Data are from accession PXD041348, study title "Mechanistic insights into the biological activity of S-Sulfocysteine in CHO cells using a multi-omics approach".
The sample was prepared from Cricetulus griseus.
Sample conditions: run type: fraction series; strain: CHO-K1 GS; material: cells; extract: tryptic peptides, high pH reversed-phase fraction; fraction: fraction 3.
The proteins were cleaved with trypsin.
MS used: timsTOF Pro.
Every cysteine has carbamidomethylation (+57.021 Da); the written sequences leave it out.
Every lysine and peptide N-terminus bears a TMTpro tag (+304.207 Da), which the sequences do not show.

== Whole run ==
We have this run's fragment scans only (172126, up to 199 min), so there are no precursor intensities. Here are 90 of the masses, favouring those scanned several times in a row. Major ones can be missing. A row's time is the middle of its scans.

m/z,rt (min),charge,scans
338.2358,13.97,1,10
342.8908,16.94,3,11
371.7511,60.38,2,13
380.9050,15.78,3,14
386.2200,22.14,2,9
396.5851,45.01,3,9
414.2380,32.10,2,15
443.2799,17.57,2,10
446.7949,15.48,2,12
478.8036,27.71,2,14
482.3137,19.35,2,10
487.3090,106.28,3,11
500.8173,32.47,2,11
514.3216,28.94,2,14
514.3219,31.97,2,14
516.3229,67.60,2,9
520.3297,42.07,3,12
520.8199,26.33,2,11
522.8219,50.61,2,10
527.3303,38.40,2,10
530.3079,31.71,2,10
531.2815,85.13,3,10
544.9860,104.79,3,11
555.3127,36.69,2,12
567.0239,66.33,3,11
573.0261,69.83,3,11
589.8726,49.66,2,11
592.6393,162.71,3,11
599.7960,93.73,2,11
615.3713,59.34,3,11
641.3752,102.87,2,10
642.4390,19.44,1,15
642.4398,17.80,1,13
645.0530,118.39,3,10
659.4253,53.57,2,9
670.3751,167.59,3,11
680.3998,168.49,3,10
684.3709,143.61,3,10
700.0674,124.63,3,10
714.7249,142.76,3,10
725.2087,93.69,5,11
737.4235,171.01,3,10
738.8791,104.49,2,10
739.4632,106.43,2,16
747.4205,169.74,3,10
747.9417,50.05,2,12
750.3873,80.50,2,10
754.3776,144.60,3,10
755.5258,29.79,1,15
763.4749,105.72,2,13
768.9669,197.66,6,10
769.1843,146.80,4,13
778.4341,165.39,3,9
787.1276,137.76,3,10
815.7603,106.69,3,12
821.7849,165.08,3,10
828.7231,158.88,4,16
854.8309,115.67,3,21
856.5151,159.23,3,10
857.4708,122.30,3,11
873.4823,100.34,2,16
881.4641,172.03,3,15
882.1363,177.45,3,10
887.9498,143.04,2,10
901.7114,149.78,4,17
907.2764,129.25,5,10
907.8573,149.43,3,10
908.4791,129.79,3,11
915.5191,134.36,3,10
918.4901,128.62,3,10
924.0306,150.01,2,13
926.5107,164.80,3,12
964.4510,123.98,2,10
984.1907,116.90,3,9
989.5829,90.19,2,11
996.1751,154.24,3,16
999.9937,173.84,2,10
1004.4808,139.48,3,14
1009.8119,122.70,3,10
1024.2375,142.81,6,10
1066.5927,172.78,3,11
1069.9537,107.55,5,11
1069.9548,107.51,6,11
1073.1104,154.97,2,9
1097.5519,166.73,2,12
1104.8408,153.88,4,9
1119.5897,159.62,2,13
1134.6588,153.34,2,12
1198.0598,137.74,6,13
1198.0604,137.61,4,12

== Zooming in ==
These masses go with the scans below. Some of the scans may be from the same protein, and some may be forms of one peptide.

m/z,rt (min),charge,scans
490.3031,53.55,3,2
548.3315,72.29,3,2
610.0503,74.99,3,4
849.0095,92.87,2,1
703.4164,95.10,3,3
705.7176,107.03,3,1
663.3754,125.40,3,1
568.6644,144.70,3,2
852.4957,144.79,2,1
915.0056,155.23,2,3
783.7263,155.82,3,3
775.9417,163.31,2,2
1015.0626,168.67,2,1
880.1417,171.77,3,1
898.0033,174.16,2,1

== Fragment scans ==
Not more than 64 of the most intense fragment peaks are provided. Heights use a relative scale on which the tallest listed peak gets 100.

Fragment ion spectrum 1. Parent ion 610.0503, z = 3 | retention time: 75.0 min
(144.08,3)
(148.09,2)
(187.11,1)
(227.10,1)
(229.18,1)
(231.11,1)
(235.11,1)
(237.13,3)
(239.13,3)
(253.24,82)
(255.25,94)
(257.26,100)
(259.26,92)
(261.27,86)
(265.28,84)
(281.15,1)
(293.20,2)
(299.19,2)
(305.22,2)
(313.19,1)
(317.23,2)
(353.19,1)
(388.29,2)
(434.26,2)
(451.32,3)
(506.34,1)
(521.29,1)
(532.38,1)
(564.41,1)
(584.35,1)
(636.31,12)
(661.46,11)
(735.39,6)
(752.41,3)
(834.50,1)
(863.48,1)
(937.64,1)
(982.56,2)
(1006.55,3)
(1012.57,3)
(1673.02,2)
Proposed peptides:
* ESDVKPLK (prob. 0.90)
Peak labels: tag ion 305.22; b1 434.26; y1 451.32; b2 521.29; y2 564.41; b5^2+ 584.35; b3 636.31; y3 661.46; b4 735.39

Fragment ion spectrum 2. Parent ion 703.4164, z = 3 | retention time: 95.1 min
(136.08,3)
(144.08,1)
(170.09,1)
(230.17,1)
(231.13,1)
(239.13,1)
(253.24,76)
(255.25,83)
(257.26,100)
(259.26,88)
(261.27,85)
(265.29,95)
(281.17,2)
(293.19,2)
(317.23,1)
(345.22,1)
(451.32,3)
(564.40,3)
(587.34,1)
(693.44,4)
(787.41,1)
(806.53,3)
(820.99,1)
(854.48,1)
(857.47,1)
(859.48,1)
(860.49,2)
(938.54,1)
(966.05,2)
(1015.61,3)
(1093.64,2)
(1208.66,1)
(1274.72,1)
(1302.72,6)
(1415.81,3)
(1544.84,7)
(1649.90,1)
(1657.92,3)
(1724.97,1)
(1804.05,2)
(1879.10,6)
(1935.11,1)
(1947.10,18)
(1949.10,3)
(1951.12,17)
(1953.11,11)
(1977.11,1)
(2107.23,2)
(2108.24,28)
Proposed peptides:
* YKDGTELELK (prob. 0.90)
Peak labels: imm. Y 136.08; y1 451.32; y2 564.40; b5^2+ 587.34; y3 693.44; y4 806.53; y9^2+ 820.99; b3 1015.61; y7 1093.64; y8 1208.66; a6 1274.72; b6 1302.72; b7 1415.81; b8 1544.84; b9 1657.92; precursor 2108.24

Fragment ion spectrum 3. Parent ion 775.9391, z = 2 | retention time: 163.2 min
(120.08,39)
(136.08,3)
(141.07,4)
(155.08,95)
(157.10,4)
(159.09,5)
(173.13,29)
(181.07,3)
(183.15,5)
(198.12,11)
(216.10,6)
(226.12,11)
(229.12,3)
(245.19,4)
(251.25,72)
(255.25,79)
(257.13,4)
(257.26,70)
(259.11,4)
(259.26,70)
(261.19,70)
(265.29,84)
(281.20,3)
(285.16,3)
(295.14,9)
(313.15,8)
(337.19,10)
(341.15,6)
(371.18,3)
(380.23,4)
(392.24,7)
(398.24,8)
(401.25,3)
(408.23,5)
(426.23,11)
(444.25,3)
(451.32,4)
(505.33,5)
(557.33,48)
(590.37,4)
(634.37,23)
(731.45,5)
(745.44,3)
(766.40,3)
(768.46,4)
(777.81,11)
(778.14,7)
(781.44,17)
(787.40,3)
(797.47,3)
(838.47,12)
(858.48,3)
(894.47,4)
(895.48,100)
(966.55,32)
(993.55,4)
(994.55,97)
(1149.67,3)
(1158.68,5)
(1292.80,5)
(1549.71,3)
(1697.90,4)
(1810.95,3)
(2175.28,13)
Proposed peptides:
* SLEFGGVPGASLI (prob. 0.99)
Peak labels: imm. F 120.08; int(PGA) 226.12; int(PGAS) 313.15; b1 392.24; int(PGASL) 426.23; b2 505.33; y6 557.33; b3 634.37; b4 781.44; b5 838.47; b6 895.48; a7 966.55; b7 994.55

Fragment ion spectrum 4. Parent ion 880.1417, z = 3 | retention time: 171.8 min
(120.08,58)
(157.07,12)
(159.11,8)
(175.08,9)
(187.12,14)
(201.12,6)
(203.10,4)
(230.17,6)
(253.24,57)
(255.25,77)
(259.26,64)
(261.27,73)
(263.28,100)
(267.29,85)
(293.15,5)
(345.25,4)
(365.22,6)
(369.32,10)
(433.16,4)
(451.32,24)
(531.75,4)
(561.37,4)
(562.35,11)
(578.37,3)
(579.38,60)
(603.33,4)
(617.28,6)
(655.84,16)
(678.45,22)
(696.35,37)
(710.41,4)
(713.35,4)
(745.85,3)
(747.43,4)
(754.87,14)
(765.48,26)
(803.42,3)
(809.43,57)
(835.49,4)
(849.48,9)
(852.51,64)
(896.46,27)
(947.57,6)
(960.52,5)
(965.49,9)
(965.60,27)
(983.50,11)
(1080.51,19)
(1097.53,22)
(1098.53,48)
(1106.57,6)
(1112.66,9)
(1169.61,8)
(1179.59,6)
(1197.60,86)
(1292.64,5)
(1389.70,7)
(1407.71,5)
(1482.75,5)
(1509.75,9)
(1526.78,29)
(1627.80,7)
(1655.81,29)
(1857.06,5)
Proposed peptides:
* EDFLSSDVLDTFISSVQK (prob. 0.99)
Peak labels: imm. F 120.08; int(LS) 201.12; y1 451.32; y2-H2O 561.37; y2-NH3 562.35; y2 579.38; y3 678.45; b3 696.35; y4 765.48; b4 809.43; y5-NH3 835.49; y5 852.51; b5 896.46; y6-H2O 947.57; b6-H2O 965.49; y6 965.60; b6 983.50; b7-H2O 1080.51; b7 1098.53; y7 1112.66; a8 1169.61; b8-H2O 1179.59; b8 1197.60; b10-H2O 1407.71; b12-H2O 1655.81

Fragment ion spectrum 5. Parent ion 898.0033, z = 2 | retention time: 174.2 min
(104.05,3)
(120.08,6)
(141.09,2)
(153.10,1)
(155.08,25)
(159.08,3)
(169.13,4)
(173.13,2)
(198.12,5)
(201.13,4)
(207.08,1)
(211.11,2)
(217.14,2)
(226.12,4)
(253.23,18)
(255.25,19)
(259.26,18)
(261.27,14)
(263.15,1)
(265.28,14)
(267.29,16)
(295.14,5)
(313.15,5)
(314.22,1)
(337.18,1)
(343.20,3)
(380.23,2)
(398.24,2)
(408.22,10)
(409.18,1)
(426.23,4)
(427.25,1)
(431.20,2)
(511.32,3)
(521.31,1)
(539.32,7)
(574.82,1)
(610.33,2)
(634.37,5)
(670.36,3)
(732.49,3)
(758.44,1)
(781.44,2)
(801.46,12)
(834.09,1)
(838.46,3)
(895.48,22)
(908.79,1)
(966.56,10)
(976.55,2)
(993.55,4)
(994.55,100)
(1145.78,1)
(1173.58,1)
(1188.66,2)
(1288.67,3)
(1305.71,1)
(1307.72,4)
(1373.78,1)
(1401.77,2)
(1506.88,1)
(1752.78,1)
Compared with scan 3, the neutral mass is about 244.13 Da heavier. Shared peaks include that scan's b3, b4, b5, b6 and b7. Shifted by that mass: scan 3's y6 to 801.46 (y8 here).
Proposed peptides:
* SLEFGGVPGASLIML (prob. 0.90)
Peak labels: imm. M 104.05; imm. F 120.08; int(PGA) 226.12; int(PGAS) 313.15; int(PGASL) 426.23; int(PGASLI) 539.32; b3 634.37; b4 781.44; y8 801.46; b5 838.46; b6 895.48; a7 966.56; b7-H2O 976.55; b7 994.55; b12-H2O 1401.77

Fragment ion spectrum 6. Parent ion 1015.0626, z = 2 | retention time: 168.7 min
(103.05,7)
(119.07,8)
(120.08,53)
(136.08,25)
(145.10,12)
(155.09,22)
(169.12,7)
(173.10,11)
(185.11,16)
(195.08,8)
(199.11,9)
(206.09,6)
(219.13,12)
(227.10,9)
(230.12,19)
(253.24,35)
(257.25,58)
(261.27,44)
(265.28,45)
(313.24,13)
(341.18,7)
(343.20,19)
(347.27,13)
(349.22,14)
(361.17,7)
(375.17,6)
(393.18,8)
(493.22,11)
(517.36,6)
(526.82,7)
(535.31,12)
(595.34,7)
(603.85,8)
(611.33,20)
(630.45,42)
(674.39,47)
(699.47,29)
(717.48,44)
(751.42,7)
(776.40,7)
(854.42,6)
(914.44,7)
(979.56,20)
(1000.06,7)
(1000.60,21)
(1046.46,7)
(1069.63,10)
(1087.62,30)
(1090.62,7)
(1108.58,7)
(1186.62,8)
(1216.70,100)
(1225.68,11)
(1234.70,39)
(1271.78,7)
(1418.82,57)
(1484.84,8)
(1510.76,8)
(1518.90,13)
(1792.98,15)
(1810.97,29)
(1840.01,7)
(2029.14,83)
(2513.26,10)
Proposed peptides:
* VILSPEGSFIATQYSL (prob. 0.99)
Peak labels: imm. F 120.08; imm. Y 136.08; y2 219.13; int(TQ) 230.12; int(TQY) 393.18; b2 517.36; b3 630.45; b4-H2O 699.47; b4 717.48; b7 1000.60; b8-H2O 1069.63; b8 1087.62; b9-H2O 1216.70; b9 1234.70; b11 1418.82; b14-H2O 1792.98; b14 1810.97

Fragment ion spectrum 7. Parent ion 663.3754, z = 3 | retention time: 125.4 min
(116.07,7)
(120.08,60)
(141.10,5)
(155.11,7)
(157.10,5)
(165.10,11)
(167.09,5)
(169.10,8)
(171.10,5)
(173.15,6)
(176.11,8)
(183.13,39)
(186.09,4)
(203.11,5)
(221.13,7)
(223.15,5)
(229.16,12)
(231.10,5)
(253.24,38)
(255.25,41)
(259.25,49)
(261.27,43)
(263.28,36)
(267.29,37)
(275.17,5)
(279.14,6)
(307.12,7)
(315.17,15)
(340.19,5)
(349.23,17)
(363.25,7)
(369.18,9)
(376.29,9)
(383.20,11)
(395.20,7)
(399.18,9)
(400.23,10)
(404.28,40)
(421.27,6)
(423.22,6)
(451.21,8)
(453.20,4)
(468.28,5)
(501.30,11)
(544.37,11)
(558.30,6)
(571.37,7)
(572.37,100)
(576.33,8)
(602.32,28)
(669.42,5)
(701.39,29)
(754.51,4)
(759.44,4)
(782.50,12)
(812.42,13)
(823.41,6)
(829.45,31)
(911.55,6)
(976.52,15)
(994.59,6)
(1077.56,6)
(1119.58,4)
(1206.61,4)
Proposed peptides:
* VPAPLETFQVTTPQR (prob. 0.99)
Peak labels: imm. F 120.08; int(PA) 169.10; int(PLE) 340.19; a1 376.29; y3-NH3 383.20; y3 400.23; b1 404.28; a3 544.37; b3 572.37; y5 602.32; b4 669.42; y6 701.39; a5 754.51; b5 782.50; y7-NH3 812.42; y7 829.45; b6 911.55; y8 976.52; b7-H2O 994.59; y9 1077.56; y10 1206.61

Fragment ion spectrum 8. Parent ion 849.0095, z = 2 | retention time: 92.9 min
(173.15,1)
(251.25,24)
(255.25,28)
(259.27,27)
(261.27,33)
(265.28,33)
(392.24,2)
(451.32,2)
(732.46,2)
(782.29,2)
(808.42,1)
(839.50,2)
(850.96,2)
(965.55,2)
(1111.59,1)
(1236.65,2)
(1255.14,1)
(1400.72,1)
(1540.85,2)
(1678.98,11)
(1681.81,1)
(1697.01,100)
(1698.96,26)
Proposed peptides:
* SVQLNGETLK (prob. 0.90)
Peak labels: b1 392.24; y1 451.32; b4 732.46; y6 965.55; precursor 1697.01

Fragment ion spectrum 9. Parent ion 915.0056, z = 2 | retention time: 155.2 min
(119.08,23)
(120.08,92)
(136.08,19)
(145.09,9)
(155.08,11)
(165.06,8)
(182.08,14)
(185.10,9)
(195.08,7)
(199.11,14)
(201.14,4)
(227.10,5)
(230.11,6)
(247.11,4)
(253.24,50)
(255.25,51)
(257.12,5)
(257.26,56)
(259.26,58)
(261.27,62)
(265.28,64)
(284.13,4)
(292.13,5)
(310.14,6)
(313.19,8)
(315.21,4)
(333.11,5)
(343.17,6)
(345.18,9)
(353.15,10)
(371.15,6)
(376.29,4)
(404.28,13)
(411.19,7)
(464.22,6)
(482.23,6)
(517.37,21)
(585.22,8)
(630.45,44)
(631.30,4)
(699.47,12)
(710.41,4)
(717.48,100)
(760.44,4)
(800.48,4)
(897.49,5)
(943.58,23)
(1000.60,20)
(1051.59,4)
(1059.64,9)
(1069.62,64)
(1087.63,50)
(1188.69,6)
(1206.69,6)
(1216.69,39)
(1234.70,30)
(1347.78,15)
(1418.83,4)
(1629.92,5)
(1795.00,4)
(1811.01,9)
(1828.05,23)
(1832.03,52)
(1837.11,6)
Compared with scan 6, this peptide measures about 200.11 Da lighter. The peaks in common include that scan's b2, b3, b4, b7, b8, b9 and b11.
Proposed peptides:
* VILSPEGSFIATQY (prob. 0.99)
Peak labels: imm. F 120.08; imm. Y 136.08; y1 182.08; int(PE-CO) 199.11; int(PE) 227.10; int(TQ) 230.11; y2-H2O 292.13; y2 310.14; int(SPEG) 371.15; a1 376.29; b1 404.28; y3 411.19; y4-H2O 464.22; y4 482.23; b2 517.37; b3 630.45; int(PEGSFI) 631.30; b4-H2O 699.47; b4 717.48; b6 943.58; b7 1000.60; a8 1059.64; b8-H2O 1069.62; b8 1087.63; b9-H2O 1216.69; b9 1234.70; b10 1347.78; b11 1418.83; b13-H2O 1629.92

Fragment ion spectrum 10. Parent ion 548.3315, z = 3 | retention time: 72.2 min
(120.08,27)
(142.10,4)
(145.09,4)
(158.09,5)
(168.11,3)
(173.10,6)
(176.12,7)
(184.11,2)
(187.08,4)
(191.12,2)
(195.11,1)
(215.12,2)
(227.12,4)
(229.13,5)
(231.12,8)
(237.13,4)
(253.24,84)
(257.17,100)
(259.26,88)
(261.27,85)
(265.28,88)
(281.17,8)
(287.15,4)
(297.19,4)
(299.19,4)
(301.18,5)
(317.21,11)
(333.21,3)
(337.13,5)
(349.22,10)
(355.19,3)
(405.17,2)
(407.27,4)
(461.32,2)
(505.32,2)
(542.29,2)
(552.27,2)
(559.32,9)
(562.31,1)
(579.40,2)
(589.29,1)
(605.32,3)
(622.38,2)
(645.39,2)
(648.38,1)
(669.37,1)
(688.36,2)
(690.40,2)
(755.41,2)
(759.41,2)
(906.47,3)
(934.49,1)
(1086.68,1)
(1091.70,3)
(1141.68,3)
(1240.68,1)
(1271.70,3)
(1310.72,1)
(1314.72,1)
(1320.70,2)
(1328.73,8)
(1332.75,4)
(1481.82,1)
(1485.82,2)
Proposed peptides:
* KFAEGEVVR (prob. 0.90)
Peak labels: imm. F 120.08; y1-NH3 158.09; y5-NH3 542.29; y5 559.32; y6 688.36; y8 906.47; b5 1141.68

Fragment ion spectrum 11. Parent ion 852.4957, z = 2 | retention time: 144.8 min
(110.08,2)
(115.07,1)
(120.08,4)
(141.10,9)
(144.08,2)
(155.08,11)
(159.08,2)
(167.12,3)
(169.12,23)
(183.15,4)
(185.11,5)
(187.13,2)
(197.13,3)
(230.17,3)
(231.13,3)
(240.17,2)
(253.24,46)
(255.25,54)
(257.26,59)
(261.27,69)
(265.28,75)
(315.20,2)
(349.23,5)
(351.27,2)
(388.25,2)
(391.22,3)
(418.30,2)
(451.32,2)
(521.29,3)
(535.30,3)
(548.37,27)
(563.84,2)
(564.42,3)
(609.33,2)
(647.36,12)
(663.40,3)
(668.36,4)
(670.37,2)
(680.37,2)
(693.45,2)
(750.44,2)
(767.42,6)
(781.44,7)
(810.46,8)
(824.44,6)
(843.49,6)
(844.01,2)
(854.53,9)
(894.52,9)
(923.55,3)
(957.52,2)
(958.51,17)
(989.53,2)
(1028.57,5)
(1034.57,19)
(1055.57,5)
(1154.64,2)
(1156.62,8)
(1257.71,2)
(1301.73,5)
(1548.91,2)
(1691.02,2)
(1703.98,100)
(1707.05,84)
Proposed peptides:
* TDFLIFDPK (prob. 0.90)
Peak labels: imm. F 120.08; y1 451.32; b2 521.29; y2 548.37; y3 663.40; b3 668.36; b4 781.44; y4 810.46; precursor-H2O^2+ 843.49; b5 894.52; y5 923.55; b7 1156.62; precursor 1703.98
Likely also present: ASPSPVDPVVPAVPIGPPPPGFR, 3+, precursor 852.15. Ions: b4 647.36; y6 670.37; y7 767.42; y8 824.44; b7 958.51; y10 1034.57; b8 1055.57; b9 1154.64; y13 1301.73

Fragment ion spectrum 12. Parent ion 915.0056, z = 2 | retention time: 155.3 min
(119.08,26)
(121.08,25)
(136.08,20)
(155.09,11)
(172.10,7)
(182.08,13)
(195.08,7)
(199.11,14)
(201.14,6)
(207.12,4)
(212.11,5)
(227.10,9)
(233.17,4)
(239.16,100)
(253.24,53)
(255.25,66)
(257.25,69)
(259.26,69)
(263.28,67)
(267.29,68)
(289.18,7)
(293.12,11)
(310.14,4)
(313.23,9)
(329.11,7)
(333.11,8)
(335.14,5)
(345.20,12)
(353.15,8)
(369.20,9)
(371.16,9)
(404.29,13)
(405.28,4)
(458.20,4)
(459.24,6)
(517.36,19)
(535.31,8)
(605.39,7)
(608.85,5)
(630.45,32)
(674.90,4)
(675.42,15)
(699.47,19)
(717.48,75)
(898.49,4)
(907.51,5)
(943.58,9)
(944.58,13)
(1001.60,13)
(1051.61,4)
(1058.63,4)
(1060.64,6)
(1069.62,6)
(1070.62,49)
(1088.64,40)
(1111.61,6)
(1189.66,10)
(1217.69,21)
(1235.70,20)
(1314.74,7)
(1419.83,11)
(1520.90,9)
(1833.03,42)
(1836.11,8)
The same precursor as scan 9 and at about the same time. Recurring here: scan 9's b1, b2, b3, b4, b6, y1 and y2.
Proposed peptides:
* VILSPEGSFIATQY (prob. 0.99)
Peak labels: imm. Y 136.08; y1 182.08; y2 310.14; b1 404.29; b2 517.36; b3 630.45; b4-H2O 699.47; b4 717.48; b6 943.58; b8-H2O 1069.62

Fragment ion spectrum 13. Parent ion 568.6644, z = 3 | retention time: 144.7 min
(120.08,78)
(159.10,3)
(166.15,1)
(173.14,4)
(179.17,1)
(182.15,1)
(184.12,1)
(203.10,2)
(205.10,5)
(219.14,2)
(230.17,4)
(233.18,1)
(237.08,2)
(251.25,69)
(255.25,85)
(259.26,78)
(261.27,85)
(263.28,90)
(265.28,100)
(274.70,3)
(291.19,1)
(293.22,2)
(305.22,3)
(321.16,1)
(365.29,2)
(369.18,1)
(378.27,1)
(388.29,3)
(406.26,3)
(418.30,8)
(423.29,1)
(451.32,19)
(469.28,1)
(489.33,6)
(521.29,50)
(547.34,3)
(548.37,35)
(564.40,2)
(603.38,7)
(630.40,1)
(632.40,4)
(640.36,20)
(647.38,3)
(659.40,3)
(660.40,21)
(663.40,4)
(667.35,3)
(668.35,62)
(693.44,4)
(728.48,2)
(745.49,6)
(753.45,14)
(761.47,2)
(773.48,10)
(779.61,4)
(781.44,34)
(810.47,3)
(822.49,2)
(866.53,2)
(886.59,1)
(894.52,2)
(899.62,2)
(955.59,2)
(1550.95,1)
Same neutral mass as scan 11, at another charge and at about the same time. The peaks in common include scan 11's b2, b3, b4, b5, y1, y2, y3 and y4.
Proposed peptides:
* TDFLIFDPK (prob. 0.99)
Peak labels: imm. F 120.08; tag ion 305.22; b1 406.26; y1 451.32; b2 521.29; y2 548.37; a3 640.36; y3 663.40; b3 668.35; a4 753.45; b4 781.44; y4 810.47; a5 866.53; b5 894.52

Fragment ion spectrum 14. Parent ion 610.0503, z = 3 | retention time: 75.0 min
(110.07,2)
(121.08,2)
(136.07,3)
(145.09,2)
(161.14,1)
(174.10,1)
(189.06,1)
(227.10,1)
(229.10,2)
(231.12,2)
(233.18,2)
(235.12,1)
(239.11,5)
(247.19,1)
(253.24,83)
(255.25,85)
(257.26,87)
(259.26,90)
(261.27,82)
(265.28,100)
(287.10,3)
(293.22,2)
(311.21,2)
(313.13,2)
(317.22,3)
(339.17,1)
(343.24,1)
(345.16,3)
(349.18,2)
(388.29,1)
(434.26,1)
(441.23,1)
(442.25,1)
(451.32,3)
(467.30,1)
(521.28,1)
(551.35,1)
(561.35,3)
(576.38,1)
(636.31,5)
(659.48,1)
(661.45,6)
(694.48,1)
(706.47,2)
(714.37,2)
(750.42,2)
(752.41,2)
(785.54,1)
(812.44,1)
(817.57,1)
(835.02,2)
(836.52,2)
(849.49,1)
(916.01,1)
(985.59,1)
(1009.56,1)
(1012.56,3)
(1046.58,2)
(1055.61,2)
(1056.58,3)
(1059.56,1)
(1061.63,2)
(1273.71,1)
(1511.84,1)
The same precursor as scan 1 and at about the same time. Recurring here: that scan's b1, b2, b3, y1 and y3.
Proposed peptides:
* ESDVKPLK (prob. 0.90)
Peak labels: b1 434.26; y1 451.32; b2 521.28; b3 636.31; y3 661.45

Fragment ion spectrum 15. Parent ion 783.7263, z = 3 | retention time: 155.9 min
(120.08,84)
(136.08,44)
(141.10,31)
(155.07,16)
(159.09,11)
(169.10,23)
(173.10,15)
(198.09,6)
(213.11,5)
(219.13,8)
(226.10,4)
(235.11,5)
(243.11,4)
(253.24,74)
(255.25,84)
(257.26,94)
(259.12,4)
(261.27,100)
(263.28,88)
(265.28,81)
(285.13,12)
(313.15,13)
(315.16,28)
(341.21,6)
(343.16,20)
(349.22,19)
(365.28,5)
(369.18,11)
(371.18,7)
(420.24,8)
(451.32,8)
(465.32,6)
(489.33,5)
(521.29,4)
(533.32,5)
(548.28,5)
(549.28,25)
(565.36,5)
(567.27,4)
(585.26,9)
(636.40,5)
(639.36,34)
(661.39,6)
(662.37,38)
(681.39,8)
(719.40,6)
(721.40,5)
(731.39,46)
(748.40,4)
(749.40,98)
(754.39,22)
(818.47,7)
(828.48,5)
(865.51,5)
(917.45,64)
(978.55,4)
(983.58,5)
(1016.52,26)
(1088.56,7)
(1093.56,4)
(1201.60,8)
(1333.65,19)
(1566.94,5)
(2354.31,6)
Proposed peptides:
* DELSPASSGNAVYDFFIGR (prob. 0.99)
Peak labels: imm. F 120.08; imm. Y 136.08; int(GNA) 243.11; int(SPAS) 343.16; y6-NH3^2+ 369.18; b1 420.24; a2 521.29; b2 549.28; y5 639.36; b3 662.37; a4 721.40; b4-H2O 731.39; b4 749.40; y6 754.39; y7 917.45; y8 1016.52; y10 1201.60; b11 1333.65

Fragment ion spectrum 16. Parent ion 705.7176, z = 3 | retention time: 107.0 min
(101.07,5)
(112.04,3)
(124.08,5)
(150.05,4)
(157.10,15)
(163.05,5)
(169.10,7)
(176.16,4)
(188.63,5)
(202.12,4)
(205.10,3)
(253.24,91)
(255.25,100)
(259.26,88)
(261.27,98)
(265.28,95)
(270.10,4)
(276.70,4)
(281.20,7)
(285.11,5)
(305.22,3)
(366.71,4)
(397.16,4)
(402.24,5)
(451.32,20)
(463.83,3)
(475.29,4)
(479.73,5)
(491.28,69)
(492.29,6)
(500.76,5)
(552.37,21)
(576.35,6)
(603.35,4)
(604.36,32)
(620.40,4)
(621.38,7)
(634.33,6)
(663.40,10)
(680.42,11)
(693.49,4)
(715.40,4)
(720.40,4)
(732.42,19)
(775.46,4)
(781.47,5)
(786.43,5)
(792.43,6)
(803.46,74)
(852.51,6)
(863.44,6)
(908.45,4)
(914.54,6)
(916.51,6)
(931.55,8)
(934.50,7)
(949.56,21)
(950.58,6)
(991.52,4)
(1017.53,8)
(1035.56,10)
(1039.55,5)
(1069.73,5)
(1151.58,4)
Proposed peptides:
* ADLQAMTMPATQTK (prob. 0.99)
Peak labels: y1 451.32; y6^2+ 475.29; b2 491.28; y2 552.37; b3 604.36; y3-NH3 663.40; y3 680.42; b4-NH3 715.40; b4 732.42; a5 775.46; y4 781.47; b5-NH3 786.43; b5 803.46; y5 852.51; y6-H2O 931.55; b6 934.50; y6 949.56; b7-H2O 1017.53; b7 1035.56

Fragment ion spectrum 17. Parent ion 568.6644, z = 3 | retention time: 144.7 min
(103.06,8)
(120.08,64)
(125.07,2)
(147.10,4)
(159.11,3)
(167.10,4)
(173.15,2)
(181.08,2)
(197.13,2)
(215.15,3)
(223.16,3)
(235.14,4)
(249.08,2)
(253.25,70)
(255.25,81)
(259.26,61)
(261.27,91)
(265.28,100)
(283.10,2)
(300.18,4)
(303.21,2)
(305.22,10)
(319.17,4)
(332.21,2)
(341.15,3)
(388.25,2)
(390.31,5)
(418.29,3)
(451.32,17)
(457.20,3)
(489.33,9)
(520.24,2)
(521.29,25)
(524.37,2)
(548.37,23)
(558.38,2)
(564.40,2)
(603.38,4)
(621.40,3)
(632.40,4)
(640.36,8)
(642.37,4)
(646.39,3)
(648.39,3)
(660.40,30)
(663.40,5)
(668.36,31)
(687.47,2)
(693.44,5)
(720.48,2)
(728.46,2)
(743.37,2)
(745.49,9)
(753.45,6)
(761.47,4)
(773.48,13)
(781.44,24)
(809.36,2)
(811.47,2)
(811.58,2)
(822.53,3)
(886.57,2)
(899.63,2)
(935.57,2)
The same precursor as scan 13 and at about the same time. Recurring here: scan 13's b2, b3, b4, y1, y2 and y3.
Proposed peptides:
* TDFLIFDPK (prob. 0.99)
Peak labels: imm. F 120.08; tag ion 305.22; y1 451.32; b2 521.29; y2 548.37; a3 640.36; y3 663.40; b3 668.36; a4 753.45; b4 781.44

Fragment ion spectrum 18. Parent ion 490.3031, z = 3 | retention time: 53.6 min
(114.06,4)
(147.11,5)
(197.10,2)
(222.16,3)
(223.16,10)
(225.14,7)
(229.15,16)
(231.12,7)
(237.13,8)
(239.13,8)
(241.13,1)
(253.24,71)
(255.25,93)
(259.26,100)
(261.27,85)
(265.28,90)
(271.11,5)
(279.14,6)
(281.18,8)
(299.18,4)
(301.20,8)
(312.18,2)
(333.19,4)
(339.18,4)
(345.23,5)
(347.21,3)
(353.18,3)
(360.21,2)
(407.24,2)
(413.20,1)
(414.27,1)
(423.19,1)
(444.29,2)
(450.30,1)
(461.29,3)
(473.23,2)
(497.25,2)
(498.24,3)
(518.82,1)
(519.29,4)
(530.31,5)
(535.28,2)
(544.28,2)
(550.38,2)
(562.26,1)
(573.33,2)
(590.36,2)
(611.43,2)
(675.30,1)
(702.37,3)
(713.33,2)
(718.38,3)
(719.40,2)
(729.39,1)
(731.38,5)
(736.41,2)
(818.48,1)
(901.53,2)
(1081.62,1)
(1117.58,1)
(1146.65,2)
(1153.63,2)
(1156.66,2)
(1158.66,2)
Proposed peptides:
* REEVTVK (prob. 0.85)
Peak labels: b3^2+ 360.21; y2 550.38; b2-NH3 573.33; b2 590.36; b3-NH3 702.37; b3 719.40; b4 818.48

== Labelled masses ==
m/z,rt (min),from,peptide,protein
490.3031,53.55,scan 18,REEVTVK,Lbr
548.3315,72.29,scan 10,KFAEGEVVR,Lbr
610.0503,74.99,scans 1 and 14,ESDVKPLK,Lbr
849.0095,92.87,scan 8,SVQLNGETLK,Hpse
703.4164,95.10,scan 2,YKDGTELELK,Lbr
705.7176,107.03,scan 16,ADLQAMTMPATQTK,Maged2
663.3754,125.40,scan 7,VPAPLETFQVTTPQR,Lbr
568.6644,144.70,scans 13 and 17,TDFLIFDPK,Hpse
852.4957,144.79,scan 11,TDFLIFDPK,Hpse
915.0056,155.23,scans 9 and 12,VILSPEGSFIATQY,Lbr
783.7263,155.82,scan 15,DELSPASSGNAVYDFFIGR,Lbr
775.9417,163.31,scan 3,SLEFGGVPGASLI,Lbr
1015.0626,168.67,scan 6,VILSPEGSFIATQYSL,Lbr
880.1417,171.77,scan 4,EDFLSSDVLDTFISSVQK,Hpse
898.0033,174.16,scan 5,SLEFGGVPGASLIML,Lbr

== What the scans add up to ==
- Scans 1, 2, 3, 5, 6, 7, 9, 10, 12, 14, 15 and 18: 10 peptides of Delta(14)-sterol reductase LBR (Lbr, G3GRA0). These scans cover residues 5-13, 41-58, 156-171, 175-181, 194-208, 210-224 and 358-376 of its 619 residues.
- Scans 4, 8, 11, 13 and 17: 3 peptides of Heparanase (Hpse, A0A061INU8). These scans cover residues 94-102, 303-320 and 487-496 of its 538 residues.